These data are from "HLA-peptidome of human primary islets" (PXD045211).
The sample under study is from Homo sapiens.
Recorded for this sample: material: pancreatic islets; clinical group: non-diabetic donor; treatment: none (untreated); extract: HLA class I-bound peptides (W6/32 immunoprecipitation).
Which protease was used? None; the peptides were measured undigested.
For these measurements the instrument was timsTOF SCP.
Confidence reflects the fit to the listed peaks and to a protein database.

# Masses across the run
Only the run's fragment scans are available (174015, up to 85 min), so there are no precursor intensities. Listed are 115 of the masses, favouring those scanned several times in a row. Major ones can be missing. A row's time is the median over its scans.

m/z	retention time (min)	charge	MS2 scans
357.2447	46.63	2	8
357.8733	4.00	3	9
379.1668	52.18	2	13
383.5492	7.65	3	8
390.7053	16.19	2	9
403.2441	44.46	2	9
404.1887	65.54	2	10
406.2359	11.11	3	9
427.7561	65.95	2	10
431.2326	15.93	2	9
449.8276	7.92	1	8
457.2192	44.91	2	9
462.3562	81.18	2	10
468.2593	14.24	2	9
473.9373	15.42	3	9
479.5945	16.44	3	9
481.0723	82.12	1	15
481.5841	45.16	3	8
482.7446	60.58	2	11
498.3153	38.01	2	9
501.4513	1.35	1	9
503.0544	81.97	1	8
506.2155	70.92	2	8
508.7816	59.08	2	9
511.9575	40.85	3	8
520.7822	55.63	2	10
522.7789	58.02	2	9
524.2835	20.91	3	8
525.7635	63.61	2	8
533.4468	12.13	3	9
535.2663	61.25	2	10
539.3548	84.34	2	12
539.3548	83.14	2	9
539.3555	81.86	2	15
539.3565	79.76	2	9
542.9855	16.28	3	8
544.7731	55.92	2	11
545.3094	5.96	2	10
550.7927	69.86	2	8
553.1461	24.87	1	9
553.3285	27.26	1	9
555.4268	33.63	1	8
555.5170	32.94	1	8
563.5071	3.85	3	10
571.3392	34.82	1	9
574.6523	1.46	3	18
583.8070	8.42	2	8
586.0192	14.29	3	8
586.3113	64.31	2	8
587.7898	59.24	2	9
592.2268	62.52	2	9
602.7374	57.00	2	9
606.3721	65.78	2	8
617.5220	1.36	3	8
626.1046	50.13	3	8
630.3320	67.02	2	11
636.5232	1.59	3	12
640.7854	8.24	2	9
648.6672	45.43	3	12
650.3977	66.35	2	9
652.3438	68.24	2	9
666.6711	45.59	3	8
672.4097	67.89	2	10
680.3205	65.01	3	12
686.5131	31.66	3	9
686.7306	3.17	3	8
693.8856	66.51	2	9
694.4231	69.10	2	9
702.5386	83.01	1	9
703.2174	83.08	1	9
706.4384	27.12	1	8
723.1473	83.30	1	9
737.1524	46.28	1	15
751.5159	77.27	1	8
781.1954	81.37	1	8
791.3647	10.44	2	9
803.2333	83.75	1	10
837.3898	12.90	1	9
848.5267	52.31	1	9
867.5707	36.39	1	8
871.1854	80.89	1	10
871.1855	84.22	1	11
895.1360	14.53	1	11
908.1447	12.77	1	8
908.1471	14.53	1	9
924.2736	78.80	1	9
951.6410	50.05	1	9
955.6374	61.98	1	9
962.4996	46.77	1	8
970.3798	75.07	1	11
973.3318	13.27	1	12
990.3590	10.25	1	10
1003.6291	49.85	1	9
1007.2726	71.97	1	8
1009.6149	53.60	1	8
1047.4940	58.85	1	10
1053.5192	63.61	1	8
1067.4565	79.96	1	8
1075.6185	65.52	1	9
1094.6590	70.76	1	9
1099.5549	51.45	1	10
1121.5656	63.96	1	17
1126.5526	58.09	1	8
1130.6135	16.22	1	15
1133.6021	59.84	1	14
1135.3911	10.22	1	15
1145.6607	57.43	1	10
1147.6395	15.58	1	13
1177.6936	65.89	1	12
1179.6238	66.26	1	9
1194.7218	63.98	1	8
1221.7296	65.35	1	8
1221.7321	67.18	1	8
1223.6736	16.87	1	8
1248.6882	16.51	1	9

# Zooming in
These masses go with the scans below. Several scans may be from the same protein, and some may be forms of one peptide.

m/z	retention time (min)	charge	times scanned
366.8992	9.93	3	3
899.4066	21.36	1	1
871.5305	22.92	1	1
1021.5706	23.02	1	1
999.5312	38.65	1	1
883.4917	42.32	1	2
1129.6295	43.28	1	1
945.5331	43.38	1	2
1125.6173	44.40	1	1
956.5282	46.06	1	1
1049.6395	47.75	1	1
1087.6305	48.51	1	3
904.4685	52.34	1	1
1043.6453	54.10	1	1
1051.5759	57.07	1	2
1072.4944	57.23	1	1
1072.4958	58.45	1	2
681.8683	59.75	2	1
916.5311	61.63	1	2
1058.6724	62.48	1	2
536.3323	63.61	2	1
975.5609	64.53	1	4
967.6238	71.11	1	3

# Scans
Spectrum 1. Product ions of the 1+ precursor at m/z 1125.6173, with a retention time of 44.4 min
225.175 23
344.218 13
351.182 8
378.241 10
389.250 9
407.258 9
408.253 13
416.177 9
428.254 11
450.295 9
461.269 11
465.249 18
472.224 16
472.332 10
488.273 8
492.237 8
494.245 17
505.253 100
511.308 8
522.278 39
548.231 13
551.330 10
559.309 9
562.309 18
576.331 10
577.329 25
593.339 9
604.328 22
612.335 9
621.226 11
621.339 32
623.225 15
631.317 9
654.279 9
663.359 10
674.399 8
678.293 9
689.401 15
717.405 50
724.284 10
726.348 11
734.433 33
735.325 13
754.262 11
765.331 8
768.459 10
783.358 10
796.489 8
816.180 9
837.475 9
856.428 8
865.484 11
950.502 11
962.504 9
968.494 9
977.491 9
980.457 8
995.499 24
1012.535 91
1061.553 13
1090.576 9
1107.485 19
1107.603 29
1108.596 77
Peak assignments:
505.253 y4
604.328 y5
856.428 y7
407.258 b3
522.278 b4
621.339 b5
734.433 b6
865.484 b7
717.405 b6-NH3
977.491 b8-NH3
837.475 a7
1107.603 precursor-H2O
1108.596 precursor-NH3
465.249 internal-LHDV
Match: RLHDVLMEL, 99%
Source protein: Utrophin (UTRN, P46939)

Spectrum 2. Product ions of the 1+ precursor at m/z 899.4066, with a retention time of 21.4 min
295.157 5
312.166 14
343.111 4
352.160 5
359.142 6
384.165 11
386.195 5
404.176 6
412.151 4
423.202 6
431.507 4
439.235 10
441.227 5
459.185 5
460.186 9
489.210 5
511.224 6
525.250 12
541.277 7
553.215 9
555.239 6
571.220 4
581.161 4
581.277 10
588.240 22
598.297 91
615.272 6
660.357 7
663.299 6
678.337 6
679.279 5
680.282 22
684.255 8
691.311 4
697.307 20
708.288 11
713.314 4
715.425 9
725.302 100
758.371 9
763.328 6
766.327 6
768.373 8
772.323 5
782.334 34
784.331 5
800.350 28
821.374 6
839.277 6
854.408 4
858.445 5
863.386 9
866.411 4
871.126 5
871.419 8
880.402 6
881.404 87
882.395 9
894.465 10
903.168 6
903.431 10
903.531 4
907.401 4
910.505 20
Peak assignments:
312.166 y3
541.277 y5
598.297 y6
713.314 y7
359.142 b3
460.186 b4
588.240 b5
725.302 b6
782.334 b7
423.202 y4-NH3
581.277 y6-NH3
571.220 b5-NH3
708.288 b6-NH3
697.307 a6
881.404 precursor-H2O
882.395 precursor-NH3
Match: WDGTQHGV, 99%
Source protein: Utrophin (UTRN, P46939)

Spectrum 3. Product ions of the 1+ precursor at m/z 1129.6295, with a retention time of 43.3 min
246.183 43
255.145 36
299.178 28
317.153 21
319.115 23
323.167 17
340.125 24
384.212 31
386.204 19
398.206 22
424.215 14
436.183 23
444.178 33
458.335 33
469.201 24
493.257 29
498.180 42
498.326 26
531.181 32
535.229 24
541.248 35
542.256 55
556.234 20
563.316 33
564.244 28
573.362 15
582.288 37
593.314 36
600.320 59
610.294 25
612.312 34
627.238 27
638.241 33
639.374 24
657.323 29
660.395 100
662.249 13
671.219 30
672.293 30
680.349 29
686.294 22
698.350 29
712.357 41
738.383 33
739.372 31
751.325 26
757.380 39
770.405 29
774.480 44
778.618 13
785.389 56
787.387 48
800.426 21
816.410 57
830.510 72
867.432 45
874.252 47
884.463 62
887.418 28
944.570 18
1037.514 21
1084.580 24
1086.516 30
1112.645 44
Peak assignments:
246.183 y2
458.335 y4
573.362 y5
660.395 y6
830.510 y8
944.570 y9
672.293 b7
785.389 b8
884.463 b9
867.432 b9-NH3
757.380 a8
Match: GQNGISDLVKV, 99%
Source protein: L-lactate dehydrogenase A chain (LDHA, P00338)

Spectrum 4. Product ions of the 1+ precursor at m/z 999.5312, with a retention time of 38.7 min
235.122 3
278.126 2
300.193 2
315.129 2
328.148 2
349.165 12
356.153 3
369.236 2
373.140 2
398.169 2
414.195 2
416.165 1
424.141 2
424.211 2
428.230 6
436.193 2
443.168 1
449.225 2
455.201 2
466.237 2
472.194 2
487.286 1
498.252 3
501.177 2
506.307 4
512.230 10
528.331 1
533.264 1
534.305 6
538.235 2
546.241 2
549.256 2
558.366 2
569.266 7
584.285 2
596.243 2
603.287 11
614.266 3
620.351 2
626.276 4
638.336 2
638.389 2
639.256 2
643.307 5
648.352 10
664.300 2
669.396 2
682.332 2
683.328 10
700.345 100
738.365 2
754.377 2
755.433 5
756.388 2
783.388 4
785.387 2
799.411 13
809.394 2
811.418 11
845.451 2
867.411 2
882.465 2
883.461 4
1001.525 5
Peak assignments:
466.237 y4
603.287 y5
700.345 y6
799.411 y7
300.193 b3
534.305 b5
648.352 b6
811.418 b7
683.328 y6-NH3
506.307 a5
620.351 a6
235.122 internal-PH
349.165 internal-PHN
472.194 internal-HNYG
512.230 internal-PHNY
Match: SLVPHNYGL, 99%
Source protein: Protein Niban 2 (NIBAN2, Q96TA1)

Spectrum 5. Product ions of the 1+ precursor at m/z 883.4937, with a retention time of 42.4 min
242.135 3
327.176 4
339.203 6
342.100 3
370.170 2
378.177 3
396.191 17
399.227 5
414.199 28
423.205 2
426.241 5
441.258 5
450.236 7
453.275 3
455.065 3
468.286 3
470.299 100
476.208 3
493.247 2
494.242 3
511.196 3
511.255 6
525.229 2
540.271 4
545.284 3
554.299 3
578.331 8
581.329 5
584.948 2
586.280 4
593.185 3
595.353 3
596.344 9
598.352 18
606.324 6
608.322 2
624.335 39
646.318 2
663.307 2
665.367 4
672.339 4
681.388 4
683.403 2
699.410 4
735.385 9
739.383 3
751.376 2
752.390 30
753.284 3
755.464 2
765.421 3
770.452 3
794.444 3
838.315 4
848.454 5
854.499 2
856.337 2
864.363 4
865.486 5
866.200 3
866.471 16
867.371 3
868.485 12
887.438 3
Peak assignments:
470.299 y4
598.352 y5
699.410 y6
414.199 b4
511.255 b5
624.335 b6
752.390 b7
453.275 y4-NH3
581.329 y5-NH3
681.388 y6-H2O
396.191 b4-H2O
493.247 b5-H2O
494.242 b5-NH3
606.324 b6-H2O
735.385 b7-NH3
596.344 a6
865.486 precursor-H2O
866.471 precursor-NH3
339.203 internal-QPI
665.367 internal-PTQPIQ
Match: SPTQPIQL, 99%
Source protein: Proteasomal ubiquitin receptor ADRM1 (ADRM1, Q16186)

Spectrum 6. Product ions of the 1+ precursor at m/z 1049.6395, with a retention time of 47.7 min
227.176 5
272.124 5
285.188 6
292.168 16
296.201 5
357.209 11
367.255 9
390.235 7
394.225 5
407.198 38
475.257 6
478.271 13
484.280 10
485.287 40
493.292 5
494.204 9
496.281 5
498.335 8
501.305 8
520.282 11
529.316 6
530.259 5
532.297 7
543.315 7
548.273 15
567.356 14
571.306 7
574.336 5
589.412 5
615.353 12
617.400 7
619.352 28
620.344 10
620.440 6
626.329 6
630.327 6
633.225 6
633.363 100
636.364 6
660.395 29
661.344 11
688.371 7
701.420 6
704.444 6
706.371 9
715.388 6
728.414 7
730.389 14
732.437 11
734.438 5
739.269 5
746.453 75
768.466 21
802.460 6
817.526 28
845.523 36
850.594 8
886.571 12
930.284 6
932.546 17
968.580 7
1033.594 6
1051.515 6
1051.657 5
Peak assignments:
532.297 y5
660.395 y6
227.176 b2
390.235 b3
633.363 b5
746.453 b6
845.523 b7
932.546 b8
501.305 b4-NH3
615.353 b5-H2O
817.526 a7
357.209 internal-KDL
407.198 internal-YKD
520.282 internal-IYKD
Match: LIYKDLVSV, 99%
Source protein: Cilia- and flagella-associated protein 300 (CFAP300, Q9BRQ4)

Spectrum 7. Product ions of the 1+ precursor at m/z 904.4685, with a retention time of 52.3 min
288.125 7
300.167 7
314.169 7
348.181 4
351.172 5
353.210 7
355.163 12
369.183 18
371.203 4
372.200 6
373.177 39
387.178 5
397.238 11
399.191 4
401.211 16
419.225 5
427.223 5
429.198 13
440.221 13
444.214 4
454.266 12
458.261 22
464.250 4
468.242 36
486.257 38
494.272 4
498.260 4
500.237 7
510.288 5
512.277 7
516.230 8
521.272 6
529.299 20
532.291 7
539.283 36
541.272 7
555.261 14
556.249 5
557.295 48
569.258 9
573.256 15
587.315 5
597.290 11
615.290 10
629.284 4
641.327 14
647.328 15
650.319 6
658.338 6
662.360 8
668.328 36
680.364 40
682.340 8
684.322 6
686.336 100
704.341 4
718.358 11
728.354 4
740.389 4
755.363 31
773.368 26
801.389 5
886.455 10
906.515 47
Peak assignments:
348.181 y3
419.225 y4
532.291 y5
647.328 y6
718.358 y7
373.177 b4
486.257 b5
557.295 b6
686.336 b7
773.368 b8
401.211 y4-H2O
355.163 b4-H2O
468.242 b5-H2O
539.283 b6-H2O
668.328 b7-H2O
755.363 b8-H2O
458.261 a5
529.299 a6
658.338 a7
886.455 precursor-H2O
288.125 internal-AES
314.169 internal-LAE
429.198 internal-DLAE
Match: SVADLAESI, 98%
Source protein: L-lactate dehydrogenase A chain (LDHA, P00338)

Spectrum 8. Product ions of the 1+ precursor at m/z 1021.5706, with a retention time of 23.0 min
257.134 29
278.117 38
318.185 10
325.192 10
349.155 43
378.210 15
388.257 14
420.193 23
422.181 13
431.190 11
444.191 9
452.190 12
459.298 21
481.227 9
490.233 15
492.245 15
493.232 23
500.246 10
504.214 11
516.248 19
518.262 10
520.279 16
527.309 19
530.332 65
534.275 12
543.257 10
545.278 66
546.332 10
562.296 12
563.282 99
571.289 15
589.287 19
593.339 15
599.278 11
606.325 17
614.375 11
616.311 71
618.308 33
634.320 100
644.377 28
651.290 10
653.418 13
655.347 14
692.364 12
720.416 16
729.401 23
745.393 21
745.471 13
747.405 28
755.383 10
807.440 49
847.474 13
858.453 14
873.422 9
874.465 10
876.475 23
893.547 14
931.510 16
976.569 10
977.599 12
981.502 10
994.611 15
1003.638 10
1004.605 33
Peak assignments:
388.257 y3
459.298 y4
530.332 y5
644.377 y6
807.440 y7
378.210 b3
492.245 b4
563.282 b5
634.320 b6
747.405 b7
545.278 b5-H2O
616.311 b6-H2O
729.401 b7-H2O
858.453 b8-NH3
606.325 a6
278.117 internal-YN
349.155 internal-YNA
420.193 internal-YNAA
Match: TIYNAAIQK, 99%
Source protein: Protein arginine N-methyltransferase 9 (PRMT9, Q6P2P2)

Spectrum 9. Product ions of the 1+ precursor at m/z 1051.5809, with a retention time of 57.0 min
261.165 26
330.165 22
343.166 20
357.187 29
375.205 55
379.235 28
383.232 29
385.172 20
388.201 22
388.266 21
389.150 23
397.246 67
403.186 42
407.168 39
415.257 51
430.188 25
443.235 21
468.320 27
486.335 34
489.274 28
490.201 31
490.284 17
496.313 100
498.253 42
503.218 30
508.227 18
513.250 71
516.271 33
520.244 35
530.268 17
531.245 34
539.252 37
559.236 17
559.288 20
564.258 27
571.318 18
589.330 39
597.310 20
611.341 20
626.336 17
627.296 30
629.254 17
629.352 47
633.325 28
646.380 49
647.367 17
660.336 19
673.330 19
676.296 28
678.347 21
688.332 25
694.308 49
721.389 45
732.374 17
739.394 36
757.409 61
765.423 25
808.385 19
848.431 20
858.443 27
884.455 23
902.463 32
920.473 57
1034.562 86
Peak assignments:
415.257 b4
629.352 b6
757.409 b7
920.473 b8
520.244 y4-H2O
808.385 y7-NH3
397.246 b4-H2O
496.313 b5-H2O
611.341 b6-H2O
739.394 b7-H2O
902.463 b8-H2O
1034.562 precursor-NH3
343.166 internal-VDQ
403.186 internal-TSVD
430.188 internal-SVDQ
Match: ILTSVDQYL, 95%
Source protein: Protein Niban 2 (NIBAN2, Q96TA1)

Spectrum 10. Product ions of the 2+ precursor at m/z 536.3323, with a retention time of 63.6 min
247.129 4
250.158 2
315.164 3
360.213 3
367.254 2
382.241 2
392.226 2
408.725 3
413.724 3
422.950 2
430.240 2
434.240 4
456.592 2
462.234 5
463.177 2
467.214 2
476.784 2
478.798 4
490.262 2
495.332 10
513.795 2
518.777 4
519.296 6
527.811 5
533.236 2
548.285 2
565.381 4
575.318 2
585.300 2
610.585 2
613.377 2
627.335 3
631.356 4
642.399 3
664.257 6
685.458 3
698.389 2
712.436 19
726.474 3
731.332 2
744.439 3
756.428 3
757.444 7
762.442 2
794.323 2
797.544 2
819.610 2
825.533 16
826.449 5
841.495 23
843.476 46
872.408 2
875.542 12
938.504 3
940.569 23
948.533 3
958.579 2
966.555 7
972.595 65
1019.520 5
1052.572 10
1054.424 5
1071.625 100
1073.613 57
Peak assignments:
247.129 y2
360.213 y3
762.442 y6
875.542 y7
972.595 y8
565.381 b5
712.436 b6
825.533 b7
940.569 b8
744.439 y6-H2O
797.544 a7
527.811 precursor-NH3 2+
613.377 internal-PIRVF
726.474 internal-PIRVFL
Match: VPIRVFLDL, 99%
Source protein: Protein arginine N-methyltransferase 9 (PRMT9, Q6P2P2)

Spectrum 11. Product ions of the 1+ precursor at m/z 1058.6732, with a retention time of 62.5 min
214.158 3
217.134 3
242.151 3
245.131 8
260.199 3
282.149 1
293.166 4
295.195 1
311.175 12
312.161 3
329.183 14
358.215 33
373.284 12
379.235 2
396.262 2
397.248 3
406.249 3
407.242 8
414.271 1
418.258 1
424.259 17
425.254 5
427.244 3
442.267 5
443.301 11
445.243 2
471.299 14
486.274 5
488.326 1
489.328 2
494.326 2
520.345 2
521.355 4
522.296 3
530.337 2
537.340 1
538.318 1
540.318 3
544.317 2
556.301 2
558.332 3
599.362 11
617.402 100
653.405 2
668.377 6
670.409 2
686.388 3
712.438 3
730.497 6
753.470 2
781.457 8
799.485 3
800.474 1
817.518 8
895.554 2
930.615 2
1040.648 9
Peak assignments:
260.199 y2
373.284 y3
520.345 y4
617.402 y5
730.497 y6
817.518 y7
930.615 y8
242.151 b2
329.183 b3
442.267 b4
686.388 b6
799.485 b7
800.474 y7-NH3
424.259 b4-H2O
522.296 b5-NH3
668.377 b6-H2O
781.457 b7-H2O
895.554 b8-NH3
214.158 a2
414.271 a4
1040.648 precursor-H2O
217.134 internal-PF-CO
245.131 internal-PF
358.215 internal-IPF
445.243 internal-SIPF
471.299 internal-IPFL
Match: QISIPFLLK, 99%
Source protein: Protein Niban 2 (NIBAN2, Q96TA1)

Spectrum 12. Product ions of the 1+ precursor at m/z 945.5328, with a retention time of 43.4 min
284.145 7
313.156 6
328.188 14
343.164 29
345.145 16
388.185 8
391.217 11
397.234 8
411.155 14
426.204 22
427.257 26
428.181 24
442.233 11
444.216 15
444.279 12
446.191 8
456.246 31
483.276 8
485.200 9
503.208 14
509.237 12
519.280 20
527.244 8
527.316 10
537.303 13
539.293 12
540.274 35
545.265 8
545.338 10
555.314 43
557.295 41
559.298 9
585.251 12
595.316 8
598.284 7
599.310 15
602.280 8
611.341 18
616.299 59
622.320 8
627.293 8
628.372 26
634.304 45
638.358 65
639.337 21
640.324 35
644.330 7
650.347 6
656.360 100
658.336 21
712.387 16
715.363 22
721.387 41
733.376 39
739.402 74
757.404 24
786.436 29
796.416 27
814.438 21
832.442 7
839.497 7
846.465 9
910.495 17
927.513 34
Peak assignments:
391.217 y4
519.280 y5
634.304 y6
733.376 y7
846.465 y8
427.257 b4
555.314 b5
656.360 b6
757.404 b7
814.438 b8
616.299 y6-H2O
715.363 y7-H2O
537.303 b5-H2O
638.358 b6-H2O
639.337 b6-NH3
739.402 b7-H2O
796.416 b8-H2O
527.316 a5
628.372 a6
786.436 a8
927.513 precursor-H2O
328.188 internal-LVD
343.164 internal-VDQ
345.145 internal-DQT
388.185 internal-QTTG
444.216 internal-VDQT
446.191 internal-DQTT
456.246 internal-LVDQ
Match: VLVDQTTGL, 99%
Source protein: ELAV-like protein 1 (ELAVL1, Q15717)

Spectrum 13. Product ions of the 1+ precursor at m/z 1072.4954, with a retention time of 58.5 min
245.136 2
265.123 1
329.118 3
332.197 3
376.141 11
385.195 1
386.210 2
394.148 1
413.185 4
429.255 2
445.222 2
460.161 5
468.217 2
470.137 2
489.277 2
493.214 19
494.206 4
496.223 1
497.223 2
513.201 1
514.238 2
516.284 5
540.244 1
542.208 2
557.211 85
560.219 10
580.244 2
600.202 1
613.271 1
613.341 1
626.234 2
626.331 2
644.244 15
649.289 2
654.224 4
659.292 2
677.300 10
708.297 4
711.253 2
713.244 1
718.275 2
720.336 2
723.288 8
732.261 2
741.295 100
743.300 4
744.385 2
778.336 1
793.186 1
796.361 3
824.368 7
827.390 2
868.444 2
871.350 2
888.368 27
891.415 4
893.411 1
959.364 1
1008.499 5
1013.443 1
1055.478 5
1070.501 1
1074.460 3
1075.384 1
Peak assignments:
329.118 y2
460.161 y3
557.211 y4
644.244 y5
741.295 y6
888.368 y7
332.197 b3
429.255 b4
516.284 b5
613.341 b6
744.385 b7
891.415 b8
265.123 y2-CH4SO
493.214 y4-CH4SO
580.244 y5-CH4SO
626.234 y5-H2O
677.300 y6-CH4SO
723.288 y6-H2O
824.368 y7-CH4SO
1008.499 precursor-CH4SO
1055.478 precursor-NH3
376.141 internal-PMM(ox)
413.185 internal-PSPM
560.219 internal-PSPMM(ox)
Match: AIFPSPMM(ox)Y, 95%
Source protein: Bifunctional 3'-phosphoadenosine 5'-phosphosulfate synthase 1 (PAPSS1, O43252)

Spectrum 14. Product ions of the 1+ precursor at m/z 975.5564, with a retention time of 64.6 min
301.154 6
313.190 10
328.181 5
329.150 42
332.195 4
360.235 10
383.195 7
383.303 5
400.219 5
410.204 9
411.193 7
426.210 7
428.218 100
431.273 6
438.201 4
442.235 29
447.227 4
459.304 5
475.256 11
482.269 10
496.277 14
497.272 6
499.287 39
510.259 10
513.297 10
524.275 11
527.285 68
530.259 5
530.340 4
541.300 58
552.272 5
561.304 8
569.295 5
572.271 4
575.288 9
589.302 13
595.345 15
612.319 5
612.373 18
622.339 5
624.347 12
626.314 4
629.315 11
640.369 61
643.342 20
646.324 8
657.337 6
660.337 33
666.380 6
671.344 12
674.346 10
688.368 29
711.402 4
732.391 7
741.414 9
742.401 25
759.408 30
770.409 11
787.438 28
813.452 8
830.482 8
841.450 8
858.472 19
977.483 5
Peak assignments:
313.190 b3
428.218 b4
527.285 b5
640.369 b6
787.438 b7
858.472 b8
431.273 y4-H2O
759.408 y7-H2O
410.204 b4-H2O
411.193 b4-NH3
510.259 b5-NH3
770.409 b7-NH3
841.450 b8-NH3
400.219 a4
499.287 a5
612.373 a6
830.482 a8
329.150 internal-VND
332.195 internal-LFA
360.235 internal-VLF
442.235 internal-NDVL
475.256 internal-DVLF
Match: VVNDVLFAV, 99%
Source protein: GSK3B-interacting protein (GSKIP, Q9P0R6)

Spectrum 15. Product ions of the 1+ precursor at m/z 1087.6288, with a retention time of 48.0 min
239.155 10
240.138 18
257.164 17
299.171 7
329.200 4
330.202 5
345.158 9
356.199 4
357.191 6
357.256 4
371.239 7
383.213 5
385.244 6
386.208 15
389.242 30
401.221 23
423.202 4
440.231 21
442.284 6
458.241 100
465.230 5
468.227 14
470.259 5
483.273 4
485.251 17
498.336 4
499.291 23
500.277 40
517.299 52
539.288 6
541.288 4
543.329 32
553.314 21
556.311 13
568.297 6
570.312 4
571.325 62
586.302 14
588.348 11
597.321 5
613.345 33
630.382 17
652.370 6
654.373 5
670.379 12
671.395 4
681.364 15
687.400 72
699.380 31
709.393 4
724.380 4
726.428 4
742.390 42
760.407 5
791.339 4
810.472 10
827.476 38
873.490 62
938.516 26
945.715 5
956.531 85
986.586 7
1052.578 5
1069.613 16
Peak assignments:
389.242 y3
517.299 y4
630.382 y5
687.400 y6
873.490 y7
986.586 y8
401.221 b3
458.241 b4
571.325 b5
699.380 b6
827.476 b7
956.531 b8
499.291 y4-H2O
500.277 y4-NH3
613.345 y5-NH3
670.379 y6-NH3
440.231 b4-H2O
553.314 b5-H2O
681.364 b6-H2O
810.472 b7-NH3
938.516 b8-H2O
543.329 a5
671.395 a6
1069.613 precursor-H2O
257.164 internal-QK
299.171 internal-GIQ
357.191 internal-LWG
386.208 internal-QKE
485.251 internal-WGIQ
Match: TLWGIQKEL, 99%
Source protein: L-lactate dehydrogenase A chain (LDHA, P00338)

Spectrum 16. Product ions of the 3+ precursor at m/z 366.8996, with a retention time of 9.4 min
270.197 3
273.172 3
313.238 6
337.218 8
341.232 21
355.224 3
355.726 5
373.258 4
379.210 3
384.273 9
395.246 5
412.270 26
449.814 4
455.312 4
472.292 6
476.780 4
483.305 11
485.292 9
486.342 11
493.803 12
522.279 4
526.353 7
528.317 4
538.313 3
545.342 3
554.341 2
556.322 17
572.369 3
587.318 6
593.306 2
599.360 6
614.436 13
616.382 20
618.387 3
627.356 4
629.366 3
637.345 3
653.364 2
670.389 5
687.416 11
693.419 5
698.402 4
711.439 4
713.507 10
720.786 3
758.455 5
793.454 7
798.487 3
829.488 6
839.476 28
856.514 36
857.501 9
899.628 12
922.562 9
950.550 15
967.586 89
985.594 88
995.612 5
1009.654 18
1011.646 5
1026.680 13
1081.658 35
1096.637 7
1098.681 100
Peak assignments:
545.342 y4
273.172 y4 2+
616.382 y5
687.416 y6
758.455 y7
829.488 y8
270.197 b2
341.232 b3
412.270 b4
483.305 b5
554.341 b6
355.726 b7 2+
839.476 b8
967.586 b9
528.317 y4-NH3
599.360 y5-NH3
670.389 y6-NH3
395.246 b4-NH3
693.419 b7-NH3
950.550 b9-NH3
313.238 a3
384.273 a4
455.312 a5
526.353 a6
1098.681 precursor
485.292 internal-AREK
Match: RLAAAAREKL, 99%
Source protein: Splicing factor, suppressor of white-apricot homolog (SFSWAP, Q12872)

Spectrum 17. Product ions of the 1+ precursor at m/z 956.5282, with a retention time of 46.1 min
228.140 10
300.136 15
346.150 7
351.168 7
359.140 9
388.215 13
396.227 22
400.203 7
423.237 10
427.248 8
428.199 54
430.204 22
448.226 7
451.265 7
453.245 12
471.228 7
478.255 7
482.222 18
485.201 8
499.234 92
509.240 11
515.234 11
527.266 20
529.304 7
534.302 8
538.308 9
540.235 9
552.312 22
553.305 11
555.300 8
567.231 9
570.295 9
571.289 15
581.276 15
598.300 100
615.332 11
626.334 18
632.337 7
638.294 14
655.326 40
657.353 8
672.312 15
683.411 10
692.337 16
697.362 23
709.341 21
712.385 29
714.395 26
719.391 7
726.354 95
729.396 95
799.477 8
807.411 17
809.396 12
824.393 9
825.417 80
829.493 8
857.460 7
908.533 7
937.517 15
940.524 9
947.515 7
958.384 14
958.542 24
Peak assignments:
632.337 y6
729.396 y7
857.460 y8
228.140 b2
396.227 b4
527.266 b5
655.326 b6
726.354 b7
825.417 b8
615.332 y6-NH3
712.385 y7-NH3
509.240 b5-H2O
638.294 b6-NH3
709.341 b7-NH3
807.411 b8-H2O
300.136 internal-PAM
428.199 internal-QPAM
499.234 internal-PAMQA
598.300 internal-PAMQAV
Match: VQPAMQAVI, 99%
Source protein: Protein Niban 2 (NIBAN2, Q96TA1)

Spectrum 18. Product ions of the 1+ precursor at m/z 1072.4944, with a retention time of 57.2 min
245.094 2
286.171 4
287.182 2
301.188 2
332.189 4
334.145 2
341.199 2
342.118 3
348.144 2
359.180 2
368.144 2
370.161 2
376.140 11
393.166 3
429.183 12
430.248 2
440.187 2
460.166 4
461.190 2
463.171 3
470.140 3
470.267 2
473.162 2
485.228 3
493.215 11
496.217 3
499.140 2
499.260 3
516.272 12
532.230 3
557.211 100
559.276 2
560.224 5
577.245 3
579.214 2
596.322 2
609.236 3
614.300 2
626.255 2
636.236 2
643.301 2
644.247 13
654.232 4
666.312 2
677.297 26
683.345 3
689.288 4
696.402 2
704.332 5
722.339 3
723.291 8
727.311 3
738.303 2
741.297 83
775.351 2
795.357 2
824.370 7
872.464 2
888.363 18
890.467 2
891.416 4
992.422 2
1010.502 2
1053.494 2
The same precursor as scan 13. A modification may sit on another residue here, which would move the fragments between the two sites. Recurring here: scan 13's b3, b5, b8, y3, y4, y5, y6 and y7.
Peak assignments:
460.166 y3
557.211 y4
644.247 y5
741.297 y6
888.363 y7
332.189 b3
516.272 b5
891.416 b8
493.215 y4-CH4SO
677.297 y6-CH4SO
723.291 y6-H2O
824.370 y7-CH4SO
245.094 internal-PM(ox)
376.140 internal-PM(ox)M
429.183 internal-PSPM(ox)
463.171 internal-SPM(ox)M
560.224 internal-PSPM(ox)M
Match: AIFPSPM(ox)MY, 75%; or AIFPSPMM(ox)Y, 25%
Source protein: Bifunctional 3'-phosphoadenosine 5'-phosphosulfate synthase 1 (PAPSS1, O43252)

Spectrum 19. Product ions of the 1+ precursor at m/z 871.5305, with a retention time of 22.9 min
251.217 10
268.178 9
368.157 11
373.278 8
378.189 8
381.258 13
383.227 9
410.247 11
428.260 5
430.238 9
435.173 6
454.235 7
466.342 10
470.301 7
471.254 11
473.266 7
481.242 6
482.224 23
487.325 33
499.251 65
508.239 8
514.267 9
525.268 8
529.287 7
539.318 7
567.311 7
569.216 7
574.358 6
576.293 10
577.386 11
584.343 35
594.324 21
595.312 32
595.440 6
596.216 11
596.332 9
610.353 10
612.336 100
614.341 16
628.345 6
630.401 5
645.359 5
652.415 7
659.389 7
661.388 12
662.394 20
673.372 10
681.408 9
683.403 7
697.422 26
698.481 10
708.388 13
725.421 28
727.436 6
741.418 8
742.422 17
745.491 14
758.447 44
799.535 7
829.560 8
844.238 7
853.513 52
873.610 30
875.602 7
Peak assignments:
373.278 y3
487.325 y4
574.358 y5
661.388 y6
758.447 y7
499.251 b5
612.336 b6
725.421 b7
470.301 y4-NH3
741.418 y7-NH3
481.242 b5-H2O
482.224 b5-NH3
594.324 b6-H2O
595.312 b6-NH3
708.388 b7-NH3
471.254 a5
584.343 a6
697.422 a7
853.513 precursor-H2O
Match: LPSSNLLK, 98%
Source protein: Starch-binding domain-containing protein 1 (STBD1, O95210)

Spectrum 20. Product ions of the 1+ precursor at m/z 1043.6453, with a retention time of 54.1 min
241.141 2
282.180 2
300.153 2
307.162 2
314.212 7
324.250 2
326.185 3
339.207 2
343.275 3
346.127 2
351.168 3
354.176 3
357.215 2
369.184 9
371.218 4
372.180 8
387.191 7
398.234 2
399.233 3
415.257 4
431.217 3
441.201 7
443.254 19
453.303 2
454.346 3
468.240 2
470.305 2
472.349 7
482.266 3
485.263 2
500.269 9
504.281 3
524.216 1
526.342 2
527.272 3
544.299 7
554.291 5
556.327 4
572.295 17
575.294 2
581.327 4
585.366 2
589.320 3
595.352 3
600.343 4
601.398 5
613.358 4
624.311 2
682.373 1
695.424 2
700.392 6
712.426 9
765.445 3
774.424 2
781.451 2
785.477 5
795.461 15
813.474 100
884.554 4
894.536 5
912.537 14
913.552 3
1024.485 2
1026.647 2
Peak assignments:
472.349 y4
601.398 y5
314.212 b3
443.254 b4
572.295 b5
700.392 b6
813.474 b7
912.537 b8
454.346 y4-H2O
712.426 y6-H2O
554.291 b5-H2O
682.373 b6-H2O
795.461 b7-H2O
894.536 b8-H2O
415.257 a4
544.299 a5
785.477 a7
884.554 a8
369.184 internal-EEK-H2O
372.180 internal-LEE
387.191 internal-EEK
470.305 internal-EKLV
485.263 internal-LLEE
500.269 internal-LEEK
913.552 b8 iso1
Match: SLLEEKLVL, 95%; or LLSEEKLVL, 5%
Source protein: Biorientation of chromosomes in cell division protein 1-like 1 (BOD1L1, Q8NFC6)

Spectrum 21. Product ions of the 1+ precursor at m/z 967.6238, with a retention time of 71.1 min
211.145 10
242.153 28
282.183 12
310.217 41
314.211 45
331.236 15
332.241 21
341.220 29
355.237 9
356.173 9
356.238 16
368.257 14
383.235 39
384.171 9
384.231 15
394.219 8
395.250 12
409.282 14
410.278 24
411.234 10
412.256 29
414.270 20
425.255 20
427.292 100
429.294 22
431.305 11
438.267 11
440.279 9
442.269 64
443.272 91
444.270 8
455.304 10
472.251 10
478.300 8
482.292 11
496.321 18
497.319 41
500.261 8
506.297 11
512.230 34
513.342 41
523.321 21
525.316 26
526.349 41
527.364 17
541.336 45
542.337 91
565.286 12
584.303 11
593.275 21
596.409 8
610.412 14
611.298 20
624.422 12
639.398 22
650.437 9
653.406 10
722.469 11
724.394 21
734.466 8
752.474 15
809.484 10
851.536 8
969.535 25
Peak assignments:
314.211 y3
427.292 y4
242.153 b2
341.220 b3
440.279 b4
541.336 b5
409.282 y4-H2O
523.321 b5-H2O
734.466 b7-NH3
513.342 a5
Match: QLVVTLPVV, 80%; or LQVVTLPVV, 15%
Source protein: Protein kintoun (DNAAF2, Q9NVR5), if the peptide is right

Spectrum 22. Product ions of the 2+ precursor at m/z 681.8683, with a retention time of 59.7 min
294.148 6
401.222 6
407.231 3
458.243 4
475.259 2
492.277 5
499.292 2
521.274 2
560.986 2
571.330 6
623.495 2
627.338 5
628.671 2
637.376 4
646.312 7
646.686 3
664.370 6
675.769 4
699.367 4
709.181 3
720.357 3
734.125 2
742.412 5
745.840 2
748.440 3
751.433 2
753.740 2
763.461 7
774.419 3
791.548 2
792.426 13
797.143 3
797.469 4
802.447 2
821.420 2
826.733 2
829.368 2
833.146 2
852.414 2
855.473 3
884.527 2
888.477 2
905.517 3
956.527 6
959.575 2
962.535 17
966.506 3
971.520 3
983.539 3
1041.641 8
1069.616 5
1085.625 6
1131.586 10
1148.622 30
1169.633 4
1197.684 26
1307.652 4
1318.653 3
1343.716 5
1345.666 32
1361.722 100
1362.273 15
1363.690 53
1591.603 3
Against scan 15, the neutral mass is about 275.10 Da heavier. Recurring here: scan 15's b3, b4, b5 and b8.
Peak assignments:
294.148 y2
407.231 y3
664.370 y5
792.426 y6
905.517 y7
962.535 y8
1148.622 y9
401.222 b3
458.243 b4
571.330 b5
956.527 b8
1069.616 b9
1197.684 b10
774.419 y6-H2O
888.477 y7-NH3
1131.586 y9-NH3
499.292 internal-IQKE
Match: TLWGIQKELQF, 90%
Source protein: L-lactate dehydrogenase A chain (LDHA, P00338)

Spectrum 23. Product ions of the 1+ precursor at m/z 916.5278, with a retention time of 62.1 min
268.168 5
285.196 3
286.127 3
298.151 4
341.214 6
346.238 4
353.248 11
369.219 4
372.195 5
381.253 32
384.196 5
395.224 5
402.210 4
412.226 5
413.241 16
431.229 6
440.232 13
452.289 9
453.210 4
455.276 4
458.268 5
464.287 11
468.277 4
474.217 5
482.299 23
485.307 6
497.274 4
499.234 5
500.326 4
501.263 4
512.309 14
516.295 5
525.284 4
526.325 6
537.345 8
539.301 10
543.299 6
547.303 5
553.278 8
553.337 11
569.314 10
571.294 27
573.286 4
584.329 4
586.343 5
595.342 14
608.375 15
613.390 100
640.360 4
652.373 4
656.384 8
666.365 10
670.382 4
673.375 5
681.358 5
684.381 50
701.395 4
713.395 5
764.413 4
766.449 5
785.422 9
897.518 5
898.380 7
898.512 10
Peak assignments:
346.238 y3
613.390 y6
571.294 b6
684.381 b7
785.422 b8
553.278 b6-H2O
666.365 b7-H2O
543.299 a6
656.384 a7
898.512 precursor-H2O
268.168 internal-PGL
381.253 internal-PGLI
482.299 internal-PGLIT
Match: TMAPGLITL, 98%
Source protein: Bifunctional 3'-phosphoadenosine 5'-phosphosulfate synthase 1 (PAPSS1, O43252)

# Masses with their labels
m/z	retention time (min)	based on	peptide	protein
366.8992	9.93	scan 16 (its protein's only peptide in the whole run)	RLAAAAREKL	SFSWAP (rests on one peptide)
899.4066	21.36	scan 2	WDGTQHGV	UTRN
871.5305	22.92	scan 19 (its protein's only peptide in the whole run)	LPSSNLLK	STBD1 (rests on one peptide)
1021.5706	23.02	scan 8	TIYNAAIQK	PRMT9
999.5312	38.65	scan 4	SLVPHNYGL	NIBAN2
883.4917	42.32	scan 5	SPTQPIQL	ADRM1
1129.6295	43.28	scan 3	GQNGISDLVKV	LDHA
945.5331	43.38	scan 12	VLVDQTTGL	ELAVL1
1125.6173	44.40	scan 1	RLHDVLMEL	UTRN
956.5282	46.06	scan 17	VQPAMQAVI	NIBAN2
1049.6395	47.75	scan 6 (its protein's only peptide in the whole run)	LIYKDLVSV	CFAP300 (rests on one peptide)
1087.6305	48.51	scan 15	TLWGIQKEL	LDHA
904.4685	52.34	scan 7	SVADLAESI	LDHA
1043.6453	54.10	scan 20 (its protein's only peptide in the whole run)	SLLEEKLVL	BOD1L1 (rests on one peptide)
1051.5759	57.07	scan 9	ILTSVDQYL	NIBAN2
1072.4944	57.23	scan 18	AIFPSPM(ox)MY (site uncertain)	PAPSS1
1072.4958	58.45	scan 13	AIFPSPMM(ox)Y	PAPSS1
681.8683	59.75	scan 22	TLWGIQKELQF	LDHA
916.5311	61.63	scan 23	TMAPGLITL	PAPSS1
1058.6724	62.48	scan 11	QISIPFLLK	NIBAN2
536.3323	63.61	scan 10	VPIRVFLDL	PRMT9
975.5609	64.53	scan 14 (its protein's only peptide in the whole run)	VVNDVLFAV	GSKIP (rests on one peptide)
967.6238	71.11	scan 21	QLVVTLPVV (uncertain)	DNAAF2, if the peptide is right

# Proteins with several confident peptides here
- Scans 1 and 2: 2 peptides of Utrophin (UTRN, P46939). These scans cover residues 414-422 and 2317-2324 of its 3433 residues.
- Scans 3, 7, 15 and 22: 4 peptides of L-lactate dehydrogenase A chain (LDHA, P00338). These scans cover residues 255-263, 296-306 and 322-332 of its 332 residues.
- Scans 4, 9, 11 and 17: 4 peptides of Protein Niban 2 (NIBAN2, Q96TA1). These scans cover residues 90-98, 124-132, 297-305 and 498-506 of its 746 residues.
- Scans 8 and 10: 2 peptides of Protein arginine N-methyltransferase 9 (PRMT9, Q6P2P2). These scans cover residues 164-172 and 734-742 of its 845 residues.
- Scans 13, 18 and 23: 2 peptides of Bifunctional 3'-phosphoadenosine 5'-phosphosulfate synthase 1 (PAPSS1, O43252). These scans cover residues 489-497 and 547-555 of its 624 residues.